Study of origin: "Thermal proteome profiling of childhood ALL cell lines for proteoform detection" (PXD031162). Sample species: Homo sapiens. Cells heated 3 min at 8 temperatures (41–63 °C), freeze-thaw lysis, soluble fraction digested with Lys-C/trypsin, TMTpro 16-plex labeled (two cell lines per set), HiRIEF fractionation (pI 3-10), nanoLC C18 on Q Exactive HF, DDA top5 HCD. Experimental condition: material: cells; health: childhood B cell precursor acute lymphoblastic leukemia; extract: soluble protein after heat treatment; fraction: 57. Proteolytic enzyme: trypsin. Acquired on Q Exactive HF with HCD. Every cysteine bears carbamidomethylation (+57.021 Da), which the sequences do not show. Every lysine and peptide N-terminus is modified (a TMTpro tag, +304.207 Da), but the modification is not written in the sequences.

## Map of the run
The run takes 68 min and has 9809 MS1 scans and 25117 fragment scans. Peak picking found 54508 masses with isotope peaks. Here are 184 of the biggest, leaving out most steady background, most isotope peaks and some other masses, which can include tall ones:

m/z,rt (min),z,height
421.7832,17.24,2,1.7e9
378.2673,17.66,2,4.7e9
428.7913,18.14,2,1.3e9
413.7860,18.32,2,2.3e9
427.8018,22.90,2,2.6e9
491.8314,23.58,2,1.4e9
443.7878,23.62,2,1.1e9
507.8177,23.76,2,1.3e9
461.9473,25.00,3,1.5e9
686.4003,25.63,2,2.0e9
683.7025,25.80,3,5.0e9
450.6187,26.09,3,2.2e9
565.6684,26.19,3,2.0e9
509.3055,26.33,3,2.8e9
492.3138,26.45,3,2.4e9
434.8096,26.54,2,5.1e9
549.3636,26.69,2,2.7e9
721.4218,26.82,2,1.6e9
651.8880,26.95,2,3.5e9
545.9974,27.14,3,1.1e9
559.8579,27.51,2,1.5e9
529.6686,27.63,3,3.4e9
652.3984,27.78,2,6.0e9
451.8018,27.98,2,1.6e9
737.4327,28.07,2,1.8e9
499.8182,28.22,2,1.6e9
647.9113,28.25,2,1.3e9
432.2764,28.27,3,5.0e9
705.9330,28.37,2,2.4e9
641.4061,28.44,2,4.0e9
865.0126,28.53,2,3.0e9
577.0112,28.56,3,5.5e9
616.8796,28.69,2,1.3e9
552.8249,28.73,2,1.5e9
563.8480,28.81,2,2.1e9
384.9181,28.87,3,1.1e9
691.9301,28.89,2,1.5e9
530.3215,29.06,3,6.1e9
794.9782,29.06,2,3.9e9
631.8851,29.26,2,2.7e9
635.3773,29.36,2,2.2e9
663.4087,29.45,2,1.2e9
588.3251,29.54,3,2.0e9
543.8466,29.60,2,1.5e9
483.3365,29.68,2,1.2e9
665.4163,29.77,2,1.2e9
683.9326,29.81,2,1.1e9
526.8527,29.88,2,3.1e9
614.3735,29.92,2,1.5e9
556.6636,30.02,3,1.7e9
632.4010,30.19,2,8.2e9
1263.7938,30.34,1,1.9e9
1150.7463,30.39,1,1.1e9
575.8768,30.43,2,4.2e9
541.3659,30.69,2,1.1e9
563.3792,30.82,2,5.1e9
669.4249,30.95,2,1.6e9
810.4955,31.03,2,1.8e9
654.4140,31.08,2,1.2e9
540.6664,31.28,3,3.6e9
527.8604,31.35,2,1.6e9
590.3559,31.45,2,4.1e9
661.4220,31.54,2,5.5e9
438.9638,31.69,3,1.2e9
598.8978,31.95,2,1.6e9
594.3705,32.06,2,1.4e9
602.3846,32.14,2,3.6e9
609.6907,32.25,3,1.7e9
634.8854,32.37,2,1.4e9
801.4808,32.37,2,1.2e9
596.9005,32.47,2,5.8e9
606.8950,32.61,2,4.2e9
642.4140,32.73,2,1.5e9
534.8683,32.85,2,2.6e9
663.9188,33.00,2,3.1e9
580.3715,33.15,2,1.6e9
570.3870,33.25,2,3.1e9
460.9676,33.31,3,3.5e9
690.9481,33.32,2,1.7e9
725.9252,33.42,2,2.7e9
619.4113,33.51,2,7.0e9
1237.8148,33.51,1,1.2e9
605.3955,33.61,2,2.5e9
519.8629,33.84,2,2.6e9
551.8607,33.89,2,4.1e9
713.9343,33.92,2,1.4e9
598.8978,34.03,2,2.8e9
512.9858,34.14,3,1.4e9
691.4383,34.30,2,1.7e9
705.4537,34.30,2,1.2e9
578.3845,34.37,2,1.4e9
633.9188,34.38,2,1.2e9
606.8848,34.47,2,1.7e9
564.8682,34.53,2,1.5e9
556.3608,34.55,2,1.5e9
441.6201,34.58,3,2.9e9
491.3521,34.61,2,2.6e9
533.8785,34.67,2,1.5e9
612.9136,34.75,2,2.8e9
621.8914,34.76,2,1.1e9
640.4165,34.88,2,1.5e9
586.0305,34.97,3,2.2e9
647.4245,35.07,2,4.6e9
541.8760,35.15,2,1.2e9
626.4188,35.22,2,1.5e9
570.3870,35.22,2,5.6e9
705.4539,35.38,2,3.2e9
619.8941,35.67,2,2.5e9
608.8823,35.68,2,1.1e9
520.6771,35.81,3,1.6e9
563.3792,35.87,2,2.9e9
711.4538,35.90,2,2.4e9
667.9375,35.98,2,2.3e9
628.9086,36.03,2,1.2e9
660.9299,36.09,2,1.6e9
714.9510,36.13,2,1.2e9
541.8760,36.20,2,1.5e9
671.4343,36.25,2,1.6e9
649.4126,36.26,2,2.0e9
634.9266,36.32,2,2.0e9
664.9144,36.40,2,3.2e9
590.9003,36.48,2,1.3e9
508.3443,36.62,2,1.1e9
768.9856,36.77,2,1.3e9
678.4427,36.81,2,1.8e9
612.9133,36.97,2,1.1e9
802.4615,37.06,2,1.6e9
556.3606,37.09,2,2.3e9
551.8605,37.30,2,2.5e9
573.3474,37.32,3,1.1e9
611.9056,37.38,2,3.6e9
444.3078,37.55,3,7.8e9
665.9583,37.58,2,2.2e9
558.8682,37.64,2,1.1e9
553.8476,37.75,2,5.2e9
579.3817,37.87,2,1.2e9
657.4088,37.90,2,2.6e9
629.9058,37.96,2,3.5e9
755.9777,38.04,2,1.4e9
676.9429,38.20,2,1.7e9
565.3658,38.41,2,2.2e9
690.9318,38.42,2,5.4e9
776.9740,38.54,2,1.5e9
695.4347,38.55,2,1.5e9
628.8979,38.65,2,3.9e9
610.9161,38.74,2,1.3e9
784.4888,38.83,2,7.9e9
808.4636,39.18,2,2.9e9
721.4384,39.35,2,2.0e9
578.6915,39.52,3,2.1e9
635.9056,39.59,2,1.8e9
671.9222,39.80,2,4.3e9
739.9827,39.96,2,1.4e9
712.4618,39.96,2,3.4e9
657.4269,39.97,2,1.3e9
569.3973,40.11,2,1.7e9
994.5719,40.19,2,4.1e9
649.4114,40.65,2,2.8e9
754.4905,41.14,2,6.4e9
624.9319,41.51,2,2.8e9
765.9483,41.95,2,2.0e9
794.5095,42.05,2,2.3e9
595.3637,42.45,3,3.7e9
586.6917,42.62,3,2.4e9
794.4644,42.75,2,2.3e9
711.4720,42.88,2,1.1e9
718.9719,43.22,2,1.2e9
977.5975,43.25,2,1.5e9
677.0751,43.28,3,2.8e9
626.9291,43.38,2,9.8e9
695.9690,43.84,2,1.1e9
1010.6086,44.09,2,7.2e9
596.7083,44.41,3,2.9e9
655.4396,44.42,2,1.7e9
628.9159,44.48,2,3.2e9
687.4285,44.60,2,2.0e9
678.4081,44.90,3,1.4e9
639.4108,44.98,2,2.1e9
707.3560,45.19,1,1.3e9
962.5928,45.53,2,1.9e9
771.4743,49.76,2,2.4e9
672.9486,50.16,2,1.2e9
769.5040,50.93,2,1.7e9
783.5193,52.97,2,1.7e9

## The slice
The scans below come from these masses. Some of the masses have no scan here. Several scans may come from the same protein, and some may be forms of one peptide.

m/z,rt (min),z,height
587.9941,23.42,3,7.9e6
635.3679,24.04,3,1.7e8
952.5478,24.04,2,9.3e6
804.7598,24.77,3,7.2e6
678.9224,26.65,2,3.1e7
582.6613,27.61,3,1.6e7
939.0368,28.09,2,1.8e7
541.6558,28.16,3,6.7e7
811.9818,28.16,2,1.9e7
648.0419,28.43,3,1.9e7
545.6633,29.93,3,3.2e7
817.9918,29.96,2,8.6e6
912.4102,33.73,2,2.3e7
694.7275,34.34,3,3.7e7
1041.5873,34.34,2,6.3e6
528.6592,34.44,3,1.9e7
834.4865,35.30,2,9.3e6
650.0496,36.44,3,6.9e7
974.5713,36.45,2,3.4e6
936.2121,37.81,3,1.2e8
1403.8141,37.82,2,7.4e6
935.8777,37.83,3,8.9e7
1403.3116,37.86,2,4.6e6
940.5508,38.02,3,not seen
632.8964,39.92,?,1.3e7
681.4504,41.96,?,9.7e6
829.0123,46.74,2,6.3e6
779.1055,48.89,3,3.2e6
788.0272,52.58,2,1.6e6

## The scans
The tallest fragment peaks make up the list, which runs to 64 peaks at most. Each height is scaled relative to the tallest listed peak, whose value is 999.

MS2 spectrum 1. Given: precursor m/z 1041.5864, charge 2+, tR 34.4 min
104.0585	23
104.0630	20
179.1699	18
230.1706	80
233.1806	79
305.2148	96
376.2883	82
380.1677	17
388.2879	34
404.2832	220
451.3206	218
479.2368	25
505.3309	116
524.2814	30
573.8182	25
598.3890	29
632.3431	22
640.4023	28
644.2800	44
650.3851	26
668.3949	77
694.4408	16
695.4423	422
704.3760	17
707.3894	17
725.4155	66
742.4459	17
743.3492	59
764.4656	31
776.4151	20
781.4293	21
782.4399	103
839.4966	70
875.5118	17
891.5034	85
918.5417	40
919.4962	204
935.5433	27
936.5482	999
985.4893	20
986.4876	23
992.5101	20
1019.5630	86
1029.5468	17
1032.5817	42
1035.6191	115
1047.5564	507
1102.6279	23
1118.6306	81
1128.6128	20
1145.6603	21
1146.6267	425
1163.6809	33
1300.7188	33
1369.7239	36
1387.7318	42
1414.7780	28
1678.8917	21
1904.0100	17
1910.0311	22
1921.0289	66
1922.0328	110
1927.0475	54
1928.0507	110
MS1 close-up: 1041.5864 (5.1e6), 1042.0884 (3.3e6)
Peaks accounted for: 451.3206 -> y1 +K, 598.3890 -> y2 +F, 695.4423 -> y3 +P, 839.4966 -> y5 +GS, 936.5482 -> y6 +P, 1035.6191 -> y7 +V, 1163.6809 -> y8 +Q, 1414.7780 -> y11 +GGH, 1678.8917 -> y13 +TY, 404.2832 -> b1 +V, 505.3309 -> b2 +T, 668.3949 -> b3 +Y, 725.4155 -> b4 +G, 782.4399 -> b5 +G, 919.4962 -> b6 +H, 1047.5564 -> b7 +Q, 524.2814 -> b7++, 1146.6267 -> b8 +V, 573.8182 -> b8++, 1387.7318 -> b11 +PGS, 764.4656 -> y4-H2O, 918.5417 -> y6-H2O, 1145.6603 -> y8-H2O, 650.3851 -> b3-H2O, 1029.5468 -> b7-H2O, 1128.6128 -> b8-H2O, 1369.7239 -> b11-H2O, 376.2883 -> a1, 640.4023 -> a3, 891.5034 -> a6, 1019.5630 -> a7, 1118.6306 -> a8, 1032.5817 -> p-H2O++, 380.1677 -> internal-GGHQ, 305.2148 -> whole tag
Proposed peptides:
1. VTYGGHQVPGSPFK | 99%
Source protein: Filamin-A (FLNA, P21333)

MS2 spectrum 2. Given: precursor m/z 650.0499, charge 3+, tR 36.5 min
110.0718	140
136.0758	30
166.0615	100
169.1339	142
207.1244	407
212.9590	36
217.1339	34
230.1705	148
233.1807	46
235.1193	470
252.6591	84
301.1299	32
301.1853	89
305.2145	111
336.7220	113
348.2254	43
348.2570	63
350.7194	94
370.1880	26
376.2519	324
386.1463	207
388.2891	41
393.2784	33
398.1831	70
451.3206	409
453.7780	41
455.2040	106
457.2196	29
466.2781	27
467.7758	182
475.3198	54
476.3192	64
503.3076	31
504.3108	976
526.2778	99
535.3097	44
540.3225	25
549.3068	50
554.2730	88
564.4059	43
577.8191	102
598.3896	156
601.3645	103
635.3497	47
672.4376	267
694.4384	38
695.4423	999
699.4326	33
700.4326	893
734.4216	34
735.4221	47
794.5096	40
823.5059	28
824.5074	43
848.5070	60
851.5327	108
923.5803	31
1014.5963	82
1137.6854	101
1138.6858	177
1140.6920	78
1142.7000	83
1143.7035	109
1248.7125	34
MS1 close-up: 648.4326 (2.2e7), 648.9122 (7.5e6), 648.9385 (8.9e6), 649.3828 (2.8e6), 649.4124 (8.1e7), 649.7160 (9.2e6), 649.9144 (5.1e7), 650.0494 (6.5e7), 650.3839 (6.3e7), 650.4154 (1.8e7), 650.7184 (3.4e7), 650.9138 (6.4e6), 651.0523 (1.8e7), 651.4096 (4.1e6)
Peaks accounted for: 451.3206 -> y1 +K, 598.3896 -> y2 +F, 695.4423 -> y3 +P, 348.2254 -> y3++, 794.5096 -> y4 +V, 851.5327 -> y5 +G, 1014.5963 -> y6 +Y, 1248.7125 -> y8 +PH, 376.2519 -> b1 +A, 504.3108 -> b2 +Q, 601.3645 -> b3 +P, 700.4326 -> b4 +V, 467.7758 -> b6++ +PH, 549.3068 -> b7++ +Y, 577.8191 -> b8++ +G, 348.2570 -> a1, 476.3192 -> a2, 672.4376 -> a4, 207.1244 -> internal-PH-CO, 235.1193 -> internal-PH, 301.1299 -> internal-HY, 398.1831 -> internal-PHY, 455.2040 -> internal-PHYG, 457.2196 -> internal-HYGV, 554.2730 -> internal-PHYGV, 110.0718 -> immonium H, 136.0758 -> immonium Y, 305.2145 -> whole tag
Proposed peptides:
1. AQPVPHYGVPFK | 99%
Source protein: Targeting protein for Xklp2 (TPX2, Q9ULW0)

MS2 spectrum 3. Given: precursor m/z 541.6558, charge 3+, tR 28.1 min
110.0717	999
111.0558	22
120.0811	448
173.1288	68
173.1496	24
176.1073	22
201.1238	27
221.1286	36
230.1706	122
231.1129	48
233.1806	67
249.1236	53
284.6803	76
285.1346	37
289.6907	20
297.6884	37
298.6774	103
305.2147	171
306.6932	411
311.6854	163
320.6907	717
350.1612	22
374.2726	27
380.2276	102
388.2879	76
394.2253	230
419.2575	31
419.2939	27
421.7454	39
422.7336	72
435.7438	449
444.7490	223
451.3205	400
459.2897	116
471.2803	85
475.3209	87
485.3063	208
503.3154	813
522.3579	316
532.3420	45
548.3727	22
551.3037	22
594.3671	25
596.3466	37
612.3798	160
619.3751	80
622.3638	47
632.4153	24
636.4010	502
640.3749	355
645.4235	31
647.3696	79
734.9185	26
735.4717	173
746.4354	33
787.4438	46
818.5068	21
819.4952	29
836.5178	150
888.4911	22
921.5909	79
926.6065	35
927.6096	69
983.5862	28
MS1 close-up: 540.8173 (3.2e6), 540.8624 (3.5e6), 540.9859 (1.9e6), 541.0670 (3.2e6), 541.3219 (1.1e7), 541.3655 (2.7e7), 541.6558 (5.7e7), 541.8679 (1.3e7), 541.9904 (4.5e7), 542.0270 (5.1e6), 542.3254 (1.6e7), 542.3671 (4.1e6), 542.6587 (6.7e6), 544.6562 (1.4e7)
Peaks accounted for: 451.3205 -> y1 +K, 522.3579 -> y2 +A, 636.4010 -> y3 +N, 735.4717 -> y4 +V, 836.5178 -> y5 +T, 983.5862 -> y6 +F, 503.3154 -> b2 +PT, 640.3749 -> b3 +H, 320.6907 -> b3++, 787.4438 -> b4 +F, 394.2253 -> b4++, 888.4911 -> b5 +T, 444.7490 -> b5++, 551.3037 -> b7++ +VN, 619.3751 -> y3-NH3, 818.5068 -> y5-H2O, 819.4952 -> y5-NH3, 485.3063 -> b2-H2O, 622.3638 -> b3-H2O, 311.6854 -> b3-H2O++, 435.7438 -> b5-H2O++, 374.2726 -> a1, 475.3209 -> a2, 612.3798 -> a3, 173.1288 -> internal-TV-CO, 201.1238 -> internal-TV, 221.1286 -> internal-FT-CO, 231.1129 -> internal-FT-H2O, 249.1236 -> internal-FT, 285.1346 -> internal-HF, 110.0717 -> immonium H, 120.0811 -> immonium F, 305.2147 -> whole tag
Proposed peptides:
1. PTHFTVNAK | 99%
Source protein: Filamin-A (FLNA, P21333)

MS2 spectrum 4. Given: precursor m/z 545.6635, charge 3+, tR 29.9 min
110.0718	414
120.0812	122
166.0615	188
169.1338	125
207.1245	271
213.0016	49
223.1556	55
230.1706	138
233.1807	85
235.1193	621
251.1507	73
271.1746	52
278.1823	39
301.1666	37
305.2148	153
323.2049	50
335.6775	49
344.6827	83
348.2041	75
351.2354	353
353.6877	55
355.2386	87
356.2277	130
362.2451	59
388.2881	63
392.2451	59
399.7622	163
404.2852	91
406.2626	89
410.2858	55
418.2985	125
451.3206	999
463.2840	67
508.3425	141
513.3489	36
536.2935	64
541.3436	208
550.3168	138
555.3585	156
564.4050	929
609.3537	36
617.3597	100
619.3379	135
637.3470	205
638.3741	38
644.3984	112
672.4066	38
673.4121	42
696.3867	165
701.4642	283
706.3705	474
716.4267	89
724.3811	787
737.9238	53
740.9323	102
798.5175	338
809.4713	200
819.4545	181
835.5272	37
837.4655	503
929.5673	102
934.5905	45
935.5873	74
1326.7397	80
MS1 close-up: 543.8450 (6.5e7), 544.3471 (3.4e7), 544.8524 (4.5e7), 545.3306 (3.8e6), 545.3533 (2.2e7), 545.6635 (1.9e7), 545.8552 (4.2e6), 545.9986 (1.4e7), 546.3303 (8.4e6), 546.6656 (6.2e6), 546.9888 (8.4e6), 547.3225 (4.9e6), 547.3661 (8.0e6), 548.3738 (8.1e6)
Peaks accounted for: 451.3206 -> y1 +K, 564.4050 -> y2 +L, 701.4642 -> y3 +H, 351.2354 -> y3++, 798.5175 -> y4 +P, 399.7622 -> y4++, 406.2626 -> b1 +T, 463.2840 -> b2 +G, 550.3168 -> b3 +S, 637.3470 -> b4 +S, 724.3811 -> b5 +S, 837.4655 -> b6 +L, 536.2935 -> b8++ +PH, 619.3379 -> b4-H2O, 706.3705 -> b5-H2O, 819.4545 -> b6-H2O, 609.3537 -> a4, 696.3867 -> a5, 809.4713 -> a6, 207.1245 -> internal-PH-CO, 223.1556 -> internal-HL-CO, 235.1193 -> internal-PH, 251.1507 -> internal-HL, 348.2041 -> internal-LPH, 110.0718 -> immonium H, 305.2148 -> whole tag
Proposed peptides:
1. TGSSSLPHLK | 99%
Source protein: Phosphatidylinositol 3,4,5-trisphosphate 5-phosphatase 1 (INPP5D, Q92835)

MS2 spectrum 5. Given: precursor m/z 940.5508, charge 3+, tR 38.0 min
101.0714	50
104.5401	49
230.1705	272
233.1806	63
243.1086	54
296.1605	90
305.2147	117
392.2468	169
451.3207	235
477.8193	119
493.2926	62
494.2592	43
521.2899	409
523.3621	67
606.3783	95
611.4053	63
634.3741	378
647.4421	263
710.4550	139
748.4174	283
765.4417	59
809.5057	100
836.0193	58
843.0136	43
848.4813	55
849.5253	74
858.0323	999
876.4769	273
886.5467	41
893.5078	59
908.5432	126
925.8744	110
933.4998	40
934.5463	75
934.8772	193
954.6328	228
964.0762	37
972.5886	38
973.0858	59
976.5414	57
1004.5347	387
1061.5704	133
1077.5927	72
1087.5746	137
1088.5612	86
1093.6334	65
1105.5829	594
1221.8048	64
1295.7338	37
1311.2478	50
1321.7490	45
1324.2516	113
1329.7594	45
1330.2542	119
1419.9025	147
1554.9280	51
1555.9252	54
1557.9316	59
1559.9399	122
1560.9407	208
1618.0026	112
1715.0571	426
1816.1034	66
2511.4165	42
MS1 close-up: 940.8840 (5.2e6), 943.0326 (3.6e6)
Peaks accounted for: 451.3207 -> y1 +K, 647.4421 -> y3 +PV, 954.6328 -> y6 +PPL, 477.8193 -> y6++, 1221.8048 -> y8 +PR(me), 611.4053 -> y8++, 1419.9025 -> y10 +PT, 710.4550 -> y10++, 1618.0026 -> y12 +PT, 809.5057 -> y12++, 1715.0571 -> y13 +P, 858.0323 -> y13++, 1816.1034 -> y14 +T, 972.5886 -> y15++ +Q, 1093.6334 -> y17++ +NQ, 392.2468 -> b1 +S, 521.2899 -> b2 +E, 634.3741 -> b3 +I, 748.4174 -> b4 +N, 876.4769 -> b5 +Q, 1004.5347 -> b6 +Q, 1105.5829 -> b7 +T, 933.4998 -> b14++, 849.5253 -> y13-NH3++, 964.0762 -> y15-NH3++, 1087.5746 -> b7-H2O, 1088.5612 -> b7-NH3, 493.2926 -> a2, 606.3783 -> a3, 848.4813 -> a5, 976.5414 -> a6, 1077.5927 -> a7, 934.5463 -> p-H2O+++, 934.8772 -> p-NH3+++, 243.1086 -> internal-NQ, 296.1605 -> internal-TPP, 494.2592 -> internal-PPTPT, 101.0714 -> immonium Q, 305.2147 -> whole tag, 973.0858 -> y15++ isotope
Proposed peptides:
1. SEINQQTPPTPTPR(me)PPLPVK | 90%
Source protein: Phosphatidylinositol 3,4,5-trisphosphate 5-phosphatase 1 (INPP5D, Q92835)

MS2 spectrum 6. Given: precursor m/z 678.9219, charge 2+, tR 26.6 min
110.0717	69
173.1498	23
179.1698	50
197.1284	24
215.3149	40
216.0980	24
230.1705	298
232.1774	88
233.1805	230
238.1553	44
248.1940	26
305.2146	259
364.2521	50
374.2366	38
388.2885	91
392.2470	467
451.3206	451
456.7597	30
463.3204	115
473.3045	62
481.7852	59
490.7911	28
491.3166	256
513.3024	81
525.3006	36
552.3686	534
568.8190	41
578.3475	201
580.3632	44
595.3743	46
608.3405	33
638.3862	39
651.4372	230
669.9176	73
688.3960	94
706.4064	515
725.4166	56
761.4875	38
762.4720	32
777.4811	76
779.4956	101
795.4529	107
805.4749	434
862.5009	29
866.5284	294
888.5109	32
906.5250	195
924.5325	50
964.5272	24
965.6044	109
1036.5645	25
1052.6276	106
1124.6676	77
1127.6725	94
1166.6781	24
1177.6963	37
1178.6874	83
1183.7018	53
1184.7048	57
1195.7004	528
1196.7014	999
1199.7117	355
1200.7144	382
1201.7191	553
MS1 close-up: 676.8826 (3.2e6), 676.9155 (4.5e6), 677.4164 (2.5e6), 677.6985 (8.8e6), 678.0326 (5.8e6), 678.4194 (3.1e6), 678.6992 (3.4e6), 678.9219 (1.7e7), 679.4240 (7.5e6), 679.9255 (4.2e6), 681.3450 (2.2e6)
Peaks accounted for: 451.3206 -> y1 +K, 552.3686 -> y2 +T, 651.4372 -> y3 +V, 779.4956 -> y4 +Q, 866.5284 -> y5 +S, 965.6044 -> y6 +V, 392.2470 -> b1 +S, 491.3166 -> b2 +V, 578.3475 -> b3 +S, 706.4064 -> b4 +Q, 805.4749 -> b5 +V, 906.5250 -> b6 +T, 761.4875 -> y4-H2O, 762.4720 -> y4-NH3, 473.3045 -> b2-H2O, 688.3960 -> b4-H2O, 888.5109 -> b6-H2O, 364.2521 -> a1, 463.3204 -> a2, 777.4811 -> a5, 669.9176 -> p-H2O++, 216.0980 -> internal-SQ, 305.2146 -> whole tag
Proposed peptides:
1. SVSQVTK | 99%
Source protein: Targeting protein for Xklp2 (TPX2, Q9ULW0)

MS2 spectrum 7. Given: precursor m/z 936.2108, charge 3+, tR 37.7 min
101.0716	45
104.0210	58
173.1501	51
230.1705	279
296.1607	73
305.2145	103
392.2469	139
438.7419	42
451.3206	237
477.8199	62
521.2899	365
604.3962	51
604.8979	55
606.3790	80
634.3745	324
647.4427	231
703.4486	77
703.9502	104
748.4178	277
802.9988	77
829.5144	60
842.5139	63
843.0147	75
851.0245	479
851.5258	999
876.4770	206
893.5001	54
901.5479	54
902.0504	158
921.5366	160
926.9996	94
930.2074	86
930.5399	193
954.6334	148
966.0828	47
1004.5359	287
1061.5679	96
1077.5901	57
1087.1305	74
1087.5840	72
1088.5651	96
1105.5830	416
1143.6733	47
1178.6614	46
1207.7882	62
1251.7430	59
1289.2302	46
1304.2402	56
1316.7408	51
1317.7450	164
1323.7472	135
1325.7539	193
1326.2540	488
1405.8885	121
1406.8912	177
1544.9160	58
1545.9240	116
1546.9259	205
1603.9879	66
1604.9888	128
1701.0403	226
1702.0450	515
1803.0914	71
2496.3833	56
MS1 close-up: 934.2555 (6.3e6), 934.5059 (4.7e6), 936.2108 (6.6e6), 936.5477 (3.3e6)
Peaks accounted for: none made
Proposed peptides: no peptide assigned

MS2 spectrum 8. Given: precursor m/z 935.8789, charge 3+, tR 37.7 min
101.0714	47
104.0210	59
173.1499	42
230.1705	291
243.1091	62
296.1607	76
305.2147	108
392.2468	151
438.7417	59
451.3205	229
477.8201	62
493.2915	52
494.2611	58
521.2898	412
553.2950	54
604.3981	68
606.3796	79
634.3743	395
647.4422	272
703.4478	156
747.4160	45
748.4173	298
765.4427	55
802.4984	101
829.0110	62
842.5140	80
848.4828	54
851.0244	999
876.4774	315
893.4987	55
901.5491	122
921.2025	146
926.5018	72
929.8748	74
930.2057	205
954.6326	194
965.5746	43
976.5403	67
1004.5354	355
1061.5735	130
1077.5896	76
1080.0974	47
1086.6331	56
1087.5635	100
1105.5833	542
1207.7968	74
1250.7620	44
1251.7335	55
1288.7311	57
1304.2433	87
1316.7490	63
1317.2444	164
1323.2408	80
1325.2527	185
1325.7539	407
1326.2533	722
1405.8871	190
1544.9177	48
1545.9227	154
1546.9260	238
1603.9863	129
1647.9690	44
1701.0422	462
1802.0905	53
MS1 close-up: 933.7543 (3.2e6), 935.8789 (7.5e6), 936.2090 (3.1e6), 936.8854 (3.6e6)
Relative to scan 5, the neutral mass is about 14.02 Da lighter. Shared peaks include scan 5's b4, b5, b6, b7, y1, y3, y6 and y6++. Shifted by that mass, divided by the ion's charge: that scan's b14++ to 926.5018, y8 to 1207.7968, y8++ to 604.3981, y10 to 1405.8871, y10++ to 703.4478.
Peaks accounted for: 451.3205 -> y1 +K, 647.4422 -> y3 +PV, 954.6326 -> y6 +PPL, 477.8201 -> y6++, 1207.7968 -> y8 +PR, 604.3981 -> y8++, 1405.8871 -> y10 +PT, 703.4478 -> y10++, 1603.9863 -> y12 +PT, 802.4984 -> y12++, 1701.0422 -> y13 +P, 851.0244 -> y13++, 1802.0905 -> y14 +T, 901.5491 -> y14++, 965.5746 -> y15++ +Q, 1086.6331 -> y17++ +NQ, 392.2468 -> b1 +S, 521.2898 -> b2 +E, 634.3743 -> b3 +I, 748.4173 -> b4 +N, 876.4774 -> b5 +Q, 1004.5354 -> b6 +Q, 1105.5833 -> b7 +T, 926.5018 -> b14++, 1080.0974 -> b17++ +PPL, 842.5140 -> y13-NH3++, 1087.5635 -> b7-H2O, 493.2915 -> a2, 606.3796 -> a3, 848.4828 -> a5, 976.5403 -> a6, 1077.5896 -> a7, 929.8748 -> p-H2O+++, 930.2057 -> p-NH3+++, 243.1091 -> internal-NQ, 296.1607 -> internal-TPP, 494.2611 -> internal-PPTPT, 101.0714 -> immonium Q, 305.2147 -> whole tag
Proposed peptides:
1. SEINQQTPPTPTPRPPLPVK | 99%
Source protein: Phosphatidylinositol 3,4,5-trisphosphate 5-phosphatase 1 (INPP5D, Q92835)

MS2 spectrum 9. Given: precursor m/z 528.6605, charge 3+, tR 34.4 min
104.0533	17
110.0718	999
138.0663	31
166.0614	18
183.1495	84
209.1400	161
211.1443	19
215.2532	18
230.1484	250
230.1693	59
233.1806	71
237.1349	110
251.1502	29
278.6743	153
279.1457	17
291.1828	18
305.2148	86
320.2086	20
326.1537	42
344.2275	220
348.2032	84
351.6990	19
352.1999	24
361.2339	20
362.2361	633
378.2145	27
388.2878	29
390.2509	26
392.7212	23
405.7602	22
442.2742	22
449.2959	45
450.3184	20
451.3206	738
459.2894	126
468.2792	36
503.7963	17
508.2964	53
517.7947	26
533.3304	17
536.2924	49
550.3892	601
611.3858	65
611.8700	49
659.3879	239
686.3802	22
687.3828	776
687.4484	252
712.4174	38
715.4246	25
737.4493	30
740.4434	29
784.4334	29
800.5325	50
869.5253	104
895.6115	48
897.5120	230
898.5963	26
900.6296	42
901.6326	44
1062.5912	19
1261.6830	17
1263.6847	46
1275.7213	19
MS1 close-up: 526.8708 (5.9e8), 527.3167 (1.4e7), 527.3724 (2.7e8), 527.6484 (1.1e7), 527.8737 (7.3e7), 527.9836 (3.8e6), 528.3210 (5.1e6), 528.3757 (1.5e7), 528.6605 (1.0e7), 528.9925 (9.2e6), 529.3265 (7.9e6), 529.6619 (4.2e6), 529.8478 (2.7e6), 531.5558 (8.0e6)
Peaks accounted for: 451.3206 -> y1 +K, 550.3892 -> y2 +V, 687.4484 -> y3 +H, 344.2275 -> y3++, 800.5325 -> y4 +L, 449.2959 -> y5++ +P, 611.8700 -> y8++ +PPM, 362.2361 -> b1 +G, 459.2894 -> b2 +P, 687.3828 -> b4 +PM, 784.4334 -> b5 +P, 897.5120 -> b6 +L, 517.7947 -> b7++ +H, 659.3879 -> a4, 869.5253 -> a6, 183.1495 -> internal-PL-CO, 209.1400 -> internal-HV-CO, 211.1443 -> internal-PL, 237.1349 -> internal-HV, 251.1502 -> internal-LH, 326.1537 -> internal-PPM, 348.2032 -> internal-PLH, 536.2924 -> internal-PPMPL, 104.0533 -> immonium M, 110.0718 -> immonium H, 305.2148 -> whole tag
Proposed peptides:
1. GPPMPLHVK | 99%
Source protein: Phosphatidylinositol 3,4,5-trisphosphate 5-phosphatase 1 (INPP5D, Q92835)

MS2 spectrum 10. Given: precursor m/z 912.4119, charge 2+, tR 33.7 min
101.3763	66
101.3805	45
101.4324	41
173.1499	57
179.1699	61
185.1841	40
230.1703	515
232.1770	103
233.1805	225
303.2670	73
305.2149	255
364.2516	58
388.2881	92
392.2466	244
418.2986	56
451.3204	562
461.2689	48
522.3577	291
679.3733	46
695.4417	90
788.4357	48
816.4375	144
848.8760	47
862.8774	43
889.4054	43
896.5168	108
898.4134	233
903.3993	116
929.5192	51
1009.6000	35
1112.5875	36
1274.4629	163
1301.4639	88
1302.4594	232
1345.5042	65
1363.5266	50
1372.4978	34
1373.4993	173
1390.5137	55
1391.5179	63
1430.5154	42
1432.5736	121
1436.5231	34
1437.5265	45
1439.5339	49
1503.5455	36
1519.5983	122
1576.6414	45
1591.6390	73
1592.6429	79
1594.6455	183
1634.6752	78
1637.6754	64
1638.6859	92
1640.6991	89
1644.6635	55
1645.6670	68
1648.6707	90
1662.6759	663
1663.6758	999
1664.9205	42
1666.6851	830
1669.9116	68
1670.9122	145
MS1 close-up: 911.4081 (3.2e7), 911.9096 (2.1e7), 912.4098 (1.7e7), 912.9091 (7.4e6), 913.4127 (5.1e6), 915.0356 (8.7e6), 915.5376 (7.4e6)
Peaks accounted for: none made
Proposed peptides: unknown

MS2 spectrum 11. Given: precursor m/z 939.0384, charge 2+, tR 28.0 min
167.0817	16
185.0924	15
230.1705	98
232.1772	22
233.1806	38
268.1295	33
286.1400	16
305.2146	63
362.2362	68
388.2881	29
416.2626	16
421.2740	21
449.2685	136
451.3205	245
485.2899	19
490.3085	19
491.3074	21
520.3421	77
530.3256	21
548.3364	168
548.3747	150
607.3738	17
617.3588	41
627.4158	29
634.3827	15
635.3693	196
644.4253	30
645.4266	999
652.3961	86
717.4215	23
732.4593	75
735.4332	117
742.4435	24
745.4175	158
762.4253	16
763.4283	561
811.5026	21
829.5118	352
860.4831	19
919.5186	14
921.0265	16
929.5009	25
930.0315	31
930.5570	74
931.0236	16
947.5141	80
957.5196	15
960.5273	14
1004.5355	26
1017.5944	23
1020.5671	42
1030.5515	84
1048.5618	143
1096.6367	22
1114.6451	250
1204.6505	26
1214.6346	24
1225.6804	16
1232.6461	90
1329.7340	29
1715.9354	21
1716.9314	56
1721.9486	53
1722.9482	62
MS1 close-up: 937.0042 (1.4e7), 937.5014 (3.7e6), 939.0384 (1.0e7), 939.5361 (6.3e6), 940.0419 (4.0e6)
Peaks accounted for: 451.3205 -> y1 +K, 548.3747 -> y2 +P, 645.4266 -> y3 +P, 732.4593 -> y4 +S, 829.5118 -> y5 +P, 930.5570 -> y6 +T, 1017.5944 -> y7 +S, 1114.6451 -> y8 +P, 1329.7340 -> y10 +SQ, 362.2362 -> b1 +G, 449.2685 -> b2 +S, 548.3364 -> b3 +V, 635.3693 -> b4 +S, 763.4283 -> b5 +Q, 860.4831 -> b6 +P, 947.5141 -> b7 +S, 1048.5618 -> b8 +T, 1232.6461 -> b10 +PS, 627.4158 -> y3-H2O, 811.5026 -> y5-H2O, 1096.6367 -> y8-H2O, 1225.6804 -> y9-NH3, 530.3256 -> b3-H2O, 617.3588 -> b4-H2O, 745.4175 -> b5-H2O, 929.5009 -> b7-H2O, 1030.5515 -> b8-H2O, 1214.6346 -> b10-H2O, 421.2740 -> a2, 520.3421 -> a3, 607.3738 -> a4, 735.4332 -> a5, 919.5186 -> a7, 1020.5671 -> a8, 1204.6505 -> a10, 930.0315 -> p-H2O++, 167.0817 -> internal-PS-H2O, 185.0924 -> internal-PS, 268.1295 -> internal-PST-H2O, 286.1400 -> internal-PST, 305.2146 -> whole tag
Proposed peptides:
1. GSVSQPSTPSPPK | 99%
Source protein: Protein transport protein Sec16A (SEC16A, O15027)

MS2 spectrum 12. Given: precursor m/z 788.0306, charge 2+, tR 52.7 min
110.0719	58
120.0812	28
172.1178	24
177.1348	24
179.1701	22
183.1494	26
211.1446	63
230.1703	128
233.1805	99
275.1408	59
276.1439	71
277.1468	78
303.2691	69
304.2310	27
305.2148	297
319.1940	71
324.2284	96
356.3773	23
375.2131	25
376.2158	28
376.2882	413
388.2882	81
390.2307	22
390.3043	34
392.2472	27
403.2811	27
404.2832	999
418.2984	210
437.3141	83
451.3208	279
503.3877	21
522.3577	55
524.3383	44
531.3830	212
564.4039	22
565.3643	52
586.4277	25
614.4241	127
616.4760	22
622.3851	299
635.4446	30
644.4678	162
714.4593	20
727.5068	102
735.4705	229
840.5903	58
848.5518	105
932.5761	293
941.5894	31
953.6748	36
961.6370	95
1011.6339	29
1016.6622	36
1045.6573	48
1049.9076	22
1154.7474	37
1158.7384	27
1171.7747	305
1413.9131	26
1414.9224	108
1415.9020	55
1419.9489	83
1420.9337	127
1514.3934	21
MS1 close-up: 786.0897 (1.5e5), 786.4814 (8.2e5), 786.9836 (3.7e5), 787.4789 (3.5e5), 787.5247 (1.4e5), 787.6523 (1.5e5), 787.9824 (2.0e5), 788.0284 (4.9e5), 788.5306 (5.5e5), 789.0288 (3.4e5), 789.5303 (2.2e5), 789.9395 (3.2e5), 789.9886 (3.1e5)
Peaks accounted for: 451.3208 -> y1 +K, 565.3643 -> y2 +N, 622.3851 -> y3 +G, 735.4705 -> y4 +L, 848.5518 -> y5 +I, 961.6370 -> y6 +L, 1171.7747 -> y8 +PI, 404.2832 -> b1 +V, 614.4241 -> b3 +PI, 727.5068 -> b4 +L, 840.5903 -> b5 +I, 953.6748 -> b6 +L, 1154.7474 -> y8-NH3, 376.2882 -> a1, 586.4277 -> a3, 183.1494 -> internal-PI-CO, 211.1446 -> internal-PI, 324.2284 -> internal-PIL, 437.3141 -> internal-PILI, 305.2148 -> whole tag
Proposed peptides:
1. VPILILGNK | 99%
Source protein: Small COPII coat GTPase SAR1A (SAR1A, Q9NR31) (or a close relative)

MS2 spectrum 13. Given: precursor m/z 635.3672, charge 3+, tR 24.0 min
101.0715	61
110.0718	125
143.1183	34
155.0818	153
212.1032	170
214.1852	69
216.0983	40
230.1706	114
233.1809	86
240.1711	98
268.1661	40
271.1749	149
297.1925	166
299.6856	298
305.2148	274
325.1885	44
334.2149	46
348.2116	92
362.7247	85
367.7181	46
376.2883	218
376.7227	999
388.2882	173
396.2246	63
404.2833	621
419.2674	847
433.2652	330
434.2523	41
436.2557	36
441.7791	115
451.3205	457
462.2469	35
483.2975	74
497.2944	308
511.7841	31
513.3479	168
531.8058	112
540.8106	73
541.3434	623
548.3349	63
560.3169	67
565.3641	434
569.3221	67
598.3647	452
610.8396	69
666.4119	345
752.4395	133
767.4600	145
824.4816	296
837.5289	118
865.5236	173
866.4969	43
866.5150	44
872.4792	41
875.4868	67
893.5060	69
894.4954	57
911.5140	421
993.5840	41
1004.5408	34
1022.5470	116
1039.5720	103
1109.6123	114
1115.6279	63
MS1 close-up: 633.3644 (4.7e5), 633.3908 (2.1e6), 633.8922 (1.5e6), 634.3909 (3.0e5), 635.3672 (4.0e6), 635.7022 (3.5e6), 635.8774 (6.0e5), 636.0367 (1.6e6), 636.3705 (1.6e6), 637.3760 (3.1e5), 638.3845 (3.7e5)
Peaks accounted for: 451.3205 -> y1 +K, 565.3641 -> y2 +N, 666.4119 -> y3 +T, 767.4600 -> y4 +T, 824.4816 -> y5 +G, 911.5140 -> y6 +S, 1039.5720 -> y7 +Q, 404.2833 -> b1 +V, 541.3434 -> b2 +H, 271.1749 -> b2++, 598.3647 -> b3 +G, 299.6856 -> b3++, 348.2116 -> b4++ +P, 752.4395 -> b5 +G, 376.7227 -> b5++, 865.5236 -> b6 +I, 433.2652 -> b6++, 993.5840 -> b7 +Q, 497.2944 -> b7++, 540.8106 -> b8++ +S, 569.3221 -> b9++ +G, 548.3349 -> y2-NH3, 893.5060 -> y6-H2O, 894.4954 -> y6-NH3, 1022.5470 -> y7-NH3, 367.7181 -> b5-H2O++, 531.8058 -> b8-H2O++, 560.3169 -> b9-H2O++, 610.8396 -> b10-H2O++, 376.2883 -> a1, 513.3479 -> a2, 837.5289 -> a6, 155.0818 -> internal-GP, 212.1032 -> internal-GPG, 216.0983 -> internal-QS, 268.1661 -> internal-PGI, 325.1885 -> internal-GPGI, 396.2246 -> internal-PGIQ, 101.0715 -> immonium Q, 110.0718 -> immonium H, 305.2148 -> whole tag
Proposed peptides:
1. VHGPGIQSGTTNK | 99%
Source protein: Filamin-A (FLNA, P21333)

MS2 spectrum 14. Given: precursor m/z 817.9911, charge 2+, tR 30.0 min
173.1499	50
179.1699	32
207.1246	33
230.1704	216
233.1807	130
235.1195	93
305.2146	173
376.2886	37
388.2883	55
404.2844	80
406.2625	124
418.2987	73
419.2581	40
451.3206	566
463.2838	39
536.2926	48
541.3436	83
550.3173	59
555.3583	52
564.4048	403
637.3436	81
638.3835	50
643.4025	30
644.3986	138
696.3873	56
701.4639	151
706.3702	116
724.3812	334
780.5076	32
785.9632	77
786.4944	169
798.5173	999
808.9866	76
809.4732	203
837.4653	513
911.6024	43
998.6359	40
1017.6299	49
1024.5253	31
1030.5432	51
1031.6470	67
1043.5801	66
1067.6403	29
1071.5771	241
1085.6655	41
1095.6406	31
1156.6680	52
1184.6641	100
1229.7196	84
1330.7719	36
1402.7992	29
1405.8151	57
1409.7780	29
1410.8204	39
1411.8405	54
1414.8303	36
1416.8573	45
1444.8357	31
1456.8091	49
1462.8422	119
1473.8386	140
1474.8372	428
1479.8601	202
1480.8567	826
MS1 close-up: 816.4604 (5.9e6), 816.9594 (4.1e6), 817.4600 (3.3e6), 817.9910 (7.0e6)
Same neutral mass as scan 4, at another charge and at about the same time. The peaks in common include scan 4's b4, b5, b6, b8++, y1, y2, y3 and y4.
Peaks accounted for: 451.3206 -> y1 +K, 564.4048 -> y2 +L, 701.4639 -> y3 +H, 798.5173 -> y4 +P, 911.6024 -> y5 +L, 998.6359 -> y6 +S, 1085.6655 -> y7 +S, 1229.7196 -> y9 +GS, 406.2625 -> b1 +T, 463.2838 -> b2 +G, 550.3173 -> b3 +S, 637.3436 -> b4 +S, 724.3812 -> b5 +S, 837.4653 -> b6 +L, 1071.5771 -> b8 +PH, 536.2926 -> b8++, 1184.6641 -> b9 +L, 780.5076 -> y4-H2O, 706.3702 -> b5-H2O, 696.3873 -> a5, 1043.5801 -> a8, 1156.6680 -> a9, 808.9866 -> p-H2O++, 809.4732 -> p-NH3++, 207.1246 -> internal-PH-CO, 235.1195 -> internal-PH, 305.2146 -> whole tag
Proposed peptides:
1. TGSSSLPHLK | 99%
Source protein: Phosphatidylinositol 3,4,5-trisphosphate 5-phosphatase 1 (INPP5D, Q92835)

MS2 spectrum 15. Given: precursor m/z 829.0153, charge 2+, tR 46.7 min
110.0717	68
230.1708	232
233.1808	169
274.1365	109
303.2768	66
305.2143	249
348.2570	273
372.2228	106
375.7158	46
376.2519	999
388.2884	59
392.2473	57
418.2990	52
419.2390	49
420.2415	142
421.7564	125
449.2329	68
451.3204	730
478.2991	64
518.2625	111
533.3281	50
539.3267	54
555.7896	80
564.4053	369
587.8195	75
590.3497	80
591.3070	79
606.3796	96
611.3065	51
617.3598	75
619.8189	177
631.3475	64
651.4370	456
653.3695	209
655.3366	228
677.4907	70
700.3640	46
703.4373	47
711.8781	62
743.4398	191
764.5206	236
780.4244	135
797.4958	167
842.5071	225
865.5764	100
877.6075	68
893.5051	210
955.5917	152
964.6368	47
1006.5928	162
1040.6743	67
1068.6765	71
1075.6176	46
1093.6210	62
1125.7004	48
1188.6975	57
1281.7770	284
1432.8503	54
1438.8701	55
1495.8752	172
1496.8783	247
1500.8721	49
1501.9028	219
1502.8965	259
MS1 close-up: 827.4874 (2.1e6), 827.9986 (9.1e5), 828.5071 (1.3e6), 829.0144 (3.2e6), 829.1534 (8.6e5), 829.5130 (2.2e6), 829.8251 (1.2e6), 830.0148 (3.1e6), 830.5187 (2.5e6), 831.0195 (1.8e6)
Peaks accounted for: 451.3204 -> y1 +K, 564.4053 -> y2 +I, 651.4370 -> y3 +S, 764.5206 -> y4 +I, 877.6075 -> y5 +L, 1040.6743 -> y6 +Y, 1281.7770 -> y9 +PGS, 376.2519 -> b1 +A, 617.3598 -> b4 +PGS, 780.4244 -> b5 +Y, 893.5051 -> b6 +L, 1006.5928 -> b7 +I, 1093.6210 -> b8 +S, 1075.6176 -> b8-H2O, 1188.6975 -> b9-H2O, 348.2570 -> a1, 518.2625 -> internal-PGSYL, 631.3475 -> internal-PGSYLI, 305.2143 -> whole tag
Proposed peptides:
1. APGSYLISIK | 99%
Source protein: Filamin-A (FLNA, P21333)

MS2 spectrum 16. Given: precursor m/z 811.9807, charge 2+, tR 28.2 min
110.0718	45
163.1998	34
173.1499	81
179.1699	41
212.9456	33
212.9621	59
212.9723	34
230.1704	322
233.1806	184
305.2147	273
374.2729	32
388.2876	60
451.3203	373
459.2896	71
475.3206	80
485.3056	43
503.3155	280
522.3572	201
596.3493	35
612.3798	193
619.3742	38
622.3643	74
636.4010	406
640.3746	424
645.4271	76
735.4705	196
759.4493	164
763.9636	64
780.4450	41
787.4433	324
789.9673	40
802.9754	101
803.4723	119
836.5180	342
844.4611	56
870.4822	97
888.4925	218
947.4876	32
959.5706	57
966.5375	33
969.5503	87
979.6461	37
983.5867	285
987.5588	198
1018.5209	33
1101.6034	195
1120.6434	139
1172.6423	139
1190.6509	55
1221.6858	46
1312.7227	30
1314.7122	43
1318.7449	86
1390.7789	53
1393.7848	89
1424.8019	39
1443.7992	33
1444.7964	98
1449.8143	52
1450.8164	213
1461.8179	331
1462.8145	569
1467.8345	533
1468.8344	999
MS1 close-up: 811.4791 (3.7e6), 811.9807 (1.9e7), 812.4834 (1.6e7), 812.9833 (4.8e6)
Same neutral mass as scan 3, in a different charge state and at about the same time. Recurring here: scan 3's b4, b5, y1, y2, y3, y4, y5 and y6.
Peaks accounted for: 451.3203 -> y1 +K, 522.3572 -> y2 +A, 636.4010 -> y3 +N, 735.4705 -> y4 +V, 836.5180 -> y5 +T, 983.5867 -> y6 +F, 1120.6434 -> y7 +H, 1221.6858 -> y8 +T, 503.3155 -> b2 +PT, 640.3746 -> b3 +H, 787.4433 -> b4 +F, 888.4925 -> b5 +T, 987.5588 -> b6 +V, 1101.6034 -> b7 +N, 1172.6423 -> b8 +A, 619.3742 -> y3-NH3, 485.3056 -> b2-H2O, 622.3643 -> b3-H2O, 870.4822 -> b5-H2O, 969.5503 -> b6-H2O, 374.2729 -> a1, 475.3206 -> a2, 612.3798 -> a3, 759.4493 -> a4, 959.5706 -> a6, 802.9754 -> p-H2O++, 803.4723 -> p-NH3++, 110.0718 -> immonium H, 305.2147 -> whole tag
Proposed peptides:
1. PTHFTVNAK | 99%
Source protein: Filamin-A (FLNA, P21333)

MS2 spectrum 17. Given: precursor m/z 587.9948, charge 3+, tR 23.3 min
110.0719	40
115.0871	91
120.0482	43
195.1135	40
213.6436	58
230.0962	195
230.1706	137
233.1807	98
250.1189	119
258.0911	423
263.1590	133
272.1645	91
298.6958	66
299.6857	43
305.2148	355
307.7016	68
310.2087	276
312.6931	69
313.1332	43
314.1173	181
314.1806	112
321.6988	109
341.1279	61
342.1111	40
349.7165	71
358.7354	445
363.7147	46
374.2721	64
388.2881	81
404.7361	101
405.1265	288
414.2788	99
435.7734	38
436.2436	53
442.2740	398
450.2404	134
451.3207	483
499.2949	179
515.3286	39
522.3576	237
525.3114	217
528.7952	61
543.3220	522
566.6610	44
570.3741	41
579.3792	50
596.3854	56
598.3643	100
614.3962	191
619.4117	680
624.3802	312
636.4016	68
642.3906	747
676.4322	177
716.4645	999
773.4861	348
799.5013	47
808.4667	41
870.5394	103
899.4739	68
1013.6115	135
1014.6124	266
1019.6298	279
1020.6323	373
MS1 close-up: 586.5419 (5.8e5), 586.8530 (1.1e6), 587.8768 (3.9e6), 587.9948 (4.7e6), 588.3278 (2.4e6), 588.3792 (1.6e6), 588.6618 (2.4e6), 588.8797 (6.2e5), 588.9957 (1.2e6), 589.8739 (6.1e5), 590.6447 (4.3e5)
Peaks accounted for: 451.3207 -> y1 +K, 522.3576 -> y2 +A, 619.4117 -> y3 +P, 310.2087 -> y3++, 716.4645 -> y4 +P, 358.7354 -> y4++, 442.2740 -> b1 +H, 543.3220 -> b2 +T, 272.1645 -> b2++, 642.3906 -> b3 +V, 321.6988 -> b3++, 899.4739 -> b5 +PC, 450.2404 -> b5++, 799.5013 -> y5-CH4SO, 525.3114 -> b2-H2O, 263.1590 -> b2-H2O++, 624.3802 -> b3-H2O, 312.6931 -> b3-H2O++, 414.2788 -> a1, 515.3286 -> a2, 614.3962 -> a3, 566.6610 -> p-CH4SO+++, 195.1135 -> internal-PP, 230.0962 -> internal-PC-CO, 258.0911 -> internal-PC, 405.1265 -> internal-PCM(ox), 110.0719 -> immonium H, 305.2148 -> whole tag
Proposed peptides:
1. HTVPCM(ox)PPAK | 99%
Source protein: Targeting protein for Xklp2 (TPX2, Q9ULW0)

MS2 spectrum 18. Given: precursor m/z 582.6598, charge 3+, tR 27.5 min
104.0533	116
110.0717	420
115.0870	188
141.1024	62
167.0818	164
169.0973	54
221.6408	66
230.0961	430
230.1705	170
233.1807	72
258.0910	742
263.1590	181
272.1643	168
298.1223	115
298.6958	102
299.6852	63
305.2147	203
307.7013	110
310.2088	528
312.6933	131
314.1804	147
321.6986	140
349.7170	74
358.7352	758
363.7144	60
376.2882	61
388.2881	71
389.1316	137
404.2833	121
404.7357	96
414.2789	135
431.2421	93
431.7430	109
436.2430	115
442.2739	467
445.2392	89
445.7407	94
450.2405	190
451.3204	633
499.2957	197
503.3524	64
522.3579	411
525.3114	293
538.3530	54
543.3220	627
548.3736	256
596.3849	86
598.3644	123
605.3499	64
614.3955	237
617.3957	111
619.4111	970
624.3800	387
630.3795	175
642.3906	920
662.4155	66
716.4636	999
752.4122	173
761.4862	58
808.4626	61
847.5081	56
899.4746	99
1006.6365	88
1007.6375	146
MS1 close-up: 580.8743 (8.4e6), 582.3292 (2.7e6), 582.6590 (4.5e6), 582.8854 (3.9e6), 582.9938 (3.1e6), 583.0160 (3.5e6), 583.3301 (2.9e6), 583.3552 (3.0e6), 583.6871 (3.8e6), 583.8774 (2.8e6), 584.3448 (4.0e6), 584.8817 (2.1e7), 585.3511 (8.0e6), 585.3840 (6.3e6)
Compared with scan 17, this peptide measures about 16.01 Da lighter. Shared peaks include scan 17's b5, b5++, y1, y2, y3, y3++, y4 and y4++.
Peaks accounted for: 451.3204 -> y1 +K, 522.3579 -> y2 +A, 619.4111 -> y3 +P, 310.2088 -> y3++, 716.4636 -> y4 +P, 358.7352 -> y4++, 847.5081 -> y5 +M, 442.2739 -> b1 +H, 221.6408 -> b1++, 543.3220 -> b2 +T, 272.1643 -> b2++, 642.3906 -> b3 +V, 321.6986 -> b3++, 899.4746 -> b5 +PC, 450.2405 -> b5++, 525.3114 -> b2-H2O, 263.1590 -> b2-H2O++, 624.3800 -> b3-H2O, 312.6933 -> b3-H2O++, 414.2789 -> a1, 614.3955 -> a3, 141.1024 -> internal-PA-CO, 169.0973 -> internal-PA, 230.0961 -> internal-PC-CO, 258.0910 -> internal-PC, 389.1316 -> internal-PCM, 104.0533 -> immonium M, 110.0717 -> immonium H, 305.2147 -> whole tag
Proposed peptides:
1. HTVPCMPPAK | 99%
Source protein: Targeting protein for Xklp2 (TPX2, Q9ULW0)

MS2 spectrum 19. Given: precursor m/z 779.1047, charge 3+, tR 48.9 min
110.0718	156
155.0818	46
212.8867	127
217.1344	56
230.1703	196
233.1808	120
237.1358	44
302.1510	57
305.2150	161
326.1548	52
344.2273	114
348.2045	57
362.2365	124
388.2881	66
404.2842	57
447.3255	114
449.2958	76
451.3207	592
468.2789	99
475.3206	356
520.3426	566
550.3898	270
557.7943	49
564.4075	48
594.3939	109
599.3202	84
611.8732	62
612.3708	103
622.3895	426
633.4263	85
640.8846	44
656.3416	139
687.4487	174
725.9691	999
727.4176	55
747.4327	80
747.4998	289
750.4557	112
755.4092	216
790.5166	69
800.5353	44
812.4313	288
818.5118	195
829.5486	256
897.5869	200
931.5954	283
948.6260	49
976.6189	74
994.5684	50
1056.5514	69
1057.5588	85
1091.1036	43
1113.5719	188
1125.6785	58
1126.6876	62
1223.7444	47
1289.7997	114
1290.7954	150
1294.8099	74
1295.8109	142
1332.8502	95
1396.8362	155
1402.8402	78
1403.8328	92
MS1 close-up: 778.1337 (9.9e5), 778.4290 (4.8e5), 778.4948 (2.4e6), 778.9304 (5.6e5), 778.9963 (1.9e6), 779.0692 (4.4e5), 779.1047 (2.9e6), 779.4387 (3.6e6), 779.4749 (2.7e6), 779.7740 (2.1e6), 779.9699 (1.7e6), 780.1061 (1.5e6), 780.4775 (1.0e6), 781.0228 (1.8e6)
Relative to scan 9, the neutral mass is about 751.33 Da heavier. Recurring here: that scan's y1, y2, y3, y3++, y4, y5++ and y8++. Shifted by that mass: scan 9's b1 to 1113.5719 (b8 here).
Peaks accounted for: 451.3207 -> y1 +K, 550.3898 -> y2 +V, 687.4487 -> y3 +H, 344.2273 -> y3++, 800.5353 -> y4 +L, 897.5869 -> y5 +P, 449.2958 -> y5++, 1125.6785 -> y7 +PM, 611.8732 -> y8++ +P, 468.2789 -> b1 +Y, 599.3202 -> b2 +M, 656.3416 -> b3 +G, 755.4092 -> b4 +V, 812.4313 -> b5 +G, 1056.5514 -> b7 +PF, 1113.5719 -> b8 +G, 727.4176 -> a4, 302.1510 -> internal-GPF, 326.1548 -> internal-PPM, 348.2045 -> internal-PLH, 110.0718 -> immonium H, 305.2150 -> whole tag, 1057.5588 -> b7 isotope, 1126.6876 -> y7 isotope
Proposed peptides:
1. YMGVGPFGPPMPLHVK | 99%
Source protein: Phosphatidylinositol 3,4,5-trisphosphate 5-phosphatase 1 (INPP5D, Q92835)

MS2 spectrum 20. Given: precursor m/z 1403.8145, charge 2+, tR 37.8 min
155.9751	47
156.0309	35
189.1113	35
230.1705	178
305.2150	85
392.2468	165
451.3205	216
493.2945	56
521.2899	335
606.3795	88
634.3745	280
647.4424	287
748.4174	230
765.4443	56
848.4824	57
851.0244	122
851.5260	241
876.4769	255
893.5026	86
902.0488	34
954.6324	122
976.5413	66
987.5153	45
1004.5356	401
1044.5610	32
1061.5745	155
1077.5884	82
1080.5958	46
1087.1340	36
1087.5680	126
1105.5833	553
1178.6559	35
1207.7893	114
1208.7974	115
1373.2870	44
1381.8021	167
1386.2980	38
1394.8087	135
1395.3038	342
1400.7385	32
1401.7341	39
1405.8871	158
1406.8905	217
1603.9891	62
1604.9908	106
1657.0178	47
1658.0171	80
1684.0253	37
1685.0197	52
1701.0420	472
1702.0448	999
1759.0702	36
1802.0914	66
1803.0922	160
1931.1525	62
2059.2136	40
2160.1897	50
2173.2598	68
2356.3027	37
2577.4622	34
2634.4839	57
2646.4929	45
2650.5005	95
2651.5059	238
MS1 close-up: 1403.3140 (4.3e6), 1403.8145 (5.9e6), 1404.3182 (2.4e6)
Peaks accounted for: 451.3205 -> y1 +K, 647.4424 -> y3 +PV, 954.6324 -> y6 +PPL, 1207.7893 -> y8 +PR, 1405.8871 -> y10 +PT, 1603.9891 -> y12 +PT, 1701.0420 -> y13 +P, 851.0244 -> y13++, 1802.0914 -> y14 +T, 392.2468 -> b1 +S, 521.2899 -> b2 +E, 634.3745 -> b3 +I, 748.4174 -> b4 +N, 876.4769 -> b5 +Q, 1004.5356 -> b6 +Q, 1105.5833 -> b7 +T, 1400.7385 -> b10 +PPT, 1684.0253 -> y13-NH3, 987.5153 -> b6-NH3, 1087.5680 -> b7-H2O, 493.2945 -> a2, 606.3795 -> a3, 848.4824 -> a5, 976.5413 -> a6, 1077.5884 -> a7, 1394.8087 -> p-NH3++, 305.2150 -> whole tag, 851.5260 -> y13++ isotope, 1208.7974 -> y8 isotope, 1395.3038 -> p-NH3++ isotope, 1401.7341 -> b10 isotope, 1406.8905 -> y10 isotope, 1604.9908 -> y12 isotope, 1685.0197 -> y13-NH3 isotope, 1702.0448 -> y13 isotope, 1803.0922 -> y14 isotope
Proposed peptides:
1. SEINQQTPPTPTPRPPLPVK picked at isotope +1 | 99%
Source protein: Phosphatidylinositol 3,4,5-trisphosphate 5-phosphatase 1 (INPP5D, Q92835)

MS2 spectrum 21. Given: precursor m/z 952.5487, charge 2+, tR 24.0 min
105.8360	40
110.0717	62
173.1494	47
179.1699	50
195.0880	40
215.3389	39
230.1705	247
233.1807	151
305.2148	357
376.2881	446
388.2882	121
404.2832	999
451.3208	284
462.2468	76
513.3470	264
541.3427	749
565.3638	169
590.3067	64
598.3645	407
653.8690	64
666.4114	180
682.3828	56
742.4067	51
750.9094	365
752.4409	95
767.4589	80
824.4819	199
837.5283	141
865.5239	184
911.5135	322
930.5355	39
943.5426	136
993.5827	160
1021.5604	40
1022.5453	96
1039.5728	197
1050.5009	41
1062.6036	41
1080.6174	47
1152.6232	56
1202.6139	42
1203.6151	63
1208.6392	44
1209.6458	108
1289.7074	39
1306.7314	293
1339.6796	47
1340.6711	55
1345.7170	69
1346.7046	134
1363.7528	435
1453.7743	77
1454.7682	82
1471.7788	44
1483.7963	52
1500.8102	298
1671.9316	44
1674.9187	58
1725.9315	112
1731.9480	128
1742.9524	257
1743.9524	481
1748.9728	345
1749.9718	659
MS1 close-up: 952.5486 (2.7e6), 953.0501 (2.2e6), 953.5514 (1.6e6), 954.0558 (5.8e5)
Same neutral mass as scan 13, at another charge and at about the same time. The peaks in common include that scan's b7, y1, y2, y3, y4, y5, y6 and y7.
Peaks accounted for: 451.3208 -> y1 +K, 565.3638 -> y2 +N, 666.4114 -> y3 +T, 767.4589 -> y4 +T, 824.4819 -> y5 +G, 911.5135 -> y6 +S, 1039.5728 -> y7 +Q, 1306.7314 -> y10 +PGI, 653.8690 -> y10++, 1363.7528 -> y11 +G, 682.3828 -> y11++, 1500.8102 -> y12 +H, 750.9094 -> y12++, 404.2832 -> b1 +V, 541.3427 -> b2 +H, 598.3645 -> b3 +G, 752.4409 -> b5 +PG, 865.5239 -> b6 +I, 993.5827 -> b7 +Q, 1080.6174 -> b8 +S, 1453.7743 -> b12, 1021.5604 -> y7-H2O, 1022.5453 -> y7-NH3, 1289.7074 -> y10-NH3, 1483.7963 -> y12-NH3, 1062.6036 -> b8-H2O, 376.2881 -> a1, 513.3470 -> a2, 837.5283 -> a6, 943.5426 -> p-H2O++, 195.0880 -> internal-HG, 110.0717 -> immonium H, 305.2148 -> whole tag, 1454.7682 -> b12 isotope
Proposed peptides:
1. VHGPGIQSGTTNK | 99%
Source protein: Filamin-A (FLNA, P21333)

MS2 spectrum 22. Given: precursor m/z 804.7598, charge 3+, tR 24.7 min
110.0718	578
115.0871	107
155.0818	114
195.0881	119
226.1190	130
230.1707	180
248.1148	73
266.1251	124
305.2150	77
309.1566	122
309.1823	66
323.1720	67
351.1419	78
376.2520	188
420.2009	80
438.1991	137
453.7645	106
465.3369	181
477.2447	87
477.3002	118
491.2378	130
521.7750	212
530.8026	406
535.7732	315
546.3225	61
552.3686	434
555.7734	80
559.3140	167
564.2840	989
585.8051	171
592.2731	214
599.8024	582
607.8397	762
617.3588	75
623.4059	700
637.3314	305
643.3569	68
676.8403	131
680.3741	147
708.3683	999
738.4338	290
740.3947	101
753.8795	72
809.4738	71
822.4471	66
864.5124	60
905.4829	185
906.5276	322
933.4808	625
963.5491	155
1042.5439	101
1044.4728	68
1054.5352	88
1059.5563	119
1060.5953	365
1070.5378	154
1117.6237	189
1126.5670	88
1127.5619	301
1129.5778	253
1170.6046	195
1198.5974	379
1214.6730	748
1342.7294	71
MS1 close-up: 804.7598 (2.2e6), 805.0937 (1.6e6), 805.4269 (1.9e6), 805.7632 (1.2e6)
Peaks accounted for: none made
Proposed peptides: no reliable match

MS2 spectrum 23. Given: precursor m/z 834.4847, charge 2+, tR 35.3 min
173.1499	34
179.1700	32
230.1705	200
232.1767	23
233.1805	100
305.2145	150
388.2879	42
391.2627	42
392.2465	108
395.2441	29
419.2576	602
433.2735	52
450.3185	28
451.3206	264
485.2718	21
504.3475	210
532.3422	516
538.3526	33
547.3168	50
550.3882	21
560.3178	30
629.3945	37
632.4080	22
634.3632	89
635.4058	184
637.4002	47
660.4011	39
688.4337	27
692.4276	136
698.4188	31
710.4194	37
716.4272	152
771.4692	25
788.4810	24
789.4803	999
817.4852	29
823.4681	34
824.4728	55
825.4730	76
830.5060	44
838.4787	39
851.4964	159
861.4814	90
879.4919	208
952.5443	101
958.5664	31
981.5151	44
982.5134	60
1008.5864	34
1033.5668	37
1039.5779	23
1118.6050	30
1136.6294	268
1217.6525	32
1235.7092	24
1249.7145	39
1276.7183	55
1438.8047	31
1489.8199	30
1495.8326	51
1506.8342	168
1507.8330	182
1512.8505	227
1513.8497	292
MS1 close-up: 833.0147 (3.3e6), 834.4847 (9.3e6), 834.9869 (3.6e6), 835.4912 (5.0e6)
Peaks accounted for: 451.3206 -> y1 +K, 538.3526 -> y2 +S, 635.4058 -> y3 +P, 692.4276 -> y4 +G, 789.4803 -> y5 +P, 395.2441 -> y5++, 952.5443 -> y6 +Y, 1039.5779 -> y7 +S, 1136.6294 -> y8 +P, 1249.7145 -> y9 +L, 419.2576 -> b1 +N, 532.3422 -> b2 +L, 629.3945 -> b3 +P, 716.4272 -> b4 +S, 879.4919 -> b5 +Y, 1033.5668 -> b7 +PG, 1217.6525 -> b9 +PS, 771.4692 -> y5-H2O, 698.4188 -> b4-H2O, 861.4814 -> b5-H2O, 391.2627 -> a1, 504.3475 -> a2, 688.4337 -> a4, 851.4964 -> a5, 825.4730 -> p-H2O++, 305.2145 -> whole tag
Proposed peptides:
1. NLPSYPGPSK | 99%
Source protein: Ras GTPase-activating protein 3 (RASA3, Q14644)

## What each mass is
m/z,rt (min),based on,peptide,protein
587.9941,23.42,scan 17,HTVPCM(ox)PPAK,TPX2
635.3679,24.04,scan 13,VHGPGIQSGTTNK,FLNA
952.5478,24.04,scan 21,VHGPGIQSGTTNK,FLNA
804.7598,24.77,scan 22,unlabelled,-
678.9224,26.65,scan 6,SVSQVTK,TPX2
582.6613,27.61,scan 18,HTVPCMPPAK,TPX2
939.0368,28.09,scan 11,GSVSQPSTPSPPK,SEC16A
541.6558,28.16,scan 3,PTHFTVNAK,FLNA
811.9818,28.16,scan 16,PTHFTVNAK,FLNA
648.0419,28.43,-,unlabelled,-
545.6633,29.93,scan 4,TGSSSLPHLK,INPP5D
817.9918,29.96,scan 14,TGSSSLPHLK,INPP5D
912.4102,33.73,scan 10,unlabelled,-
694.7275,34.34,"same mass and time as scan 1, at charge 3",VTYGGHQVPGSPFK,FLNA
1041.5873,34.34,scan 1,VTYGGHQVPGSPFK,FLNA
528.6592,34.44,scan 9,GPPMPLHVK,INPP5D
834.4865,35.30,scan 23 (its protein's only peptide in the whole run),NLPSYPGPSK,RASA3 (rests on one peptide)
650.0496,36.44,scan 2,AQPVPHYGVPFK,TPX2
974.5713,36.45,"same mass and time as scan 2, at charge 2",AQPVPHYGVPFK,TPX2
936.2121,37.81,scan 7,unlabelled,-
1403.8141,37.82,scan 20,SEINQQTPPTPTPRPPLPVK picked at isotope +1,INPP5D
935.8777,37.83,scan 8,SEINQQTPPTPTPRPPLPVK,INPP5D
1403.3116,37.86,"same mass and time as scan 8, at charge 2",SEINQQTPPTPTPRPPLPVK,INPP5D
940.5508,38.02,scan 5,SEINQQTPPTPTPR(me)PPLPVK,INPP5D
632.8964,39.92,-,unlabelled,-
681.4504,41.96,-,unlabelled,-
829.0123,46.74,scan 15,APGSYLISIK,FLNA
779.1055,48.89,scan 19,YMGVGPFGPPMPLHVK,INPP5D
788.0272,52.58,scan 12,VPILILGNK,SAR1A (or a close relative)

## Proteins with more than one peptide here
- Scans 1, 3, 13, 15, 16 and 21: 4 peptides of Filamin-A (FLNA, P21333). These scans cover residues 892-900, 1360-1372, 1426-1439 and 2491-2500 of its 2647 residues.
- Scans 2, 6, 17 and 18: 3 peptides of Targeting protein for Xklp2 (TPX2, Q9ULW0). These scans cover residues 194-203, 250-256 and 513-524 of its 747 residues.
- Scans 4, 5, 8, 9, 14, 19 and 20: 4 peptides of Phosphatidylinositol 3,4,5-trisphosphate 5-phosphatase 1 (INPP5D, Q92835). These scans cover residues 201-210, 915-930 and 1127-1146 of its 1189 residues.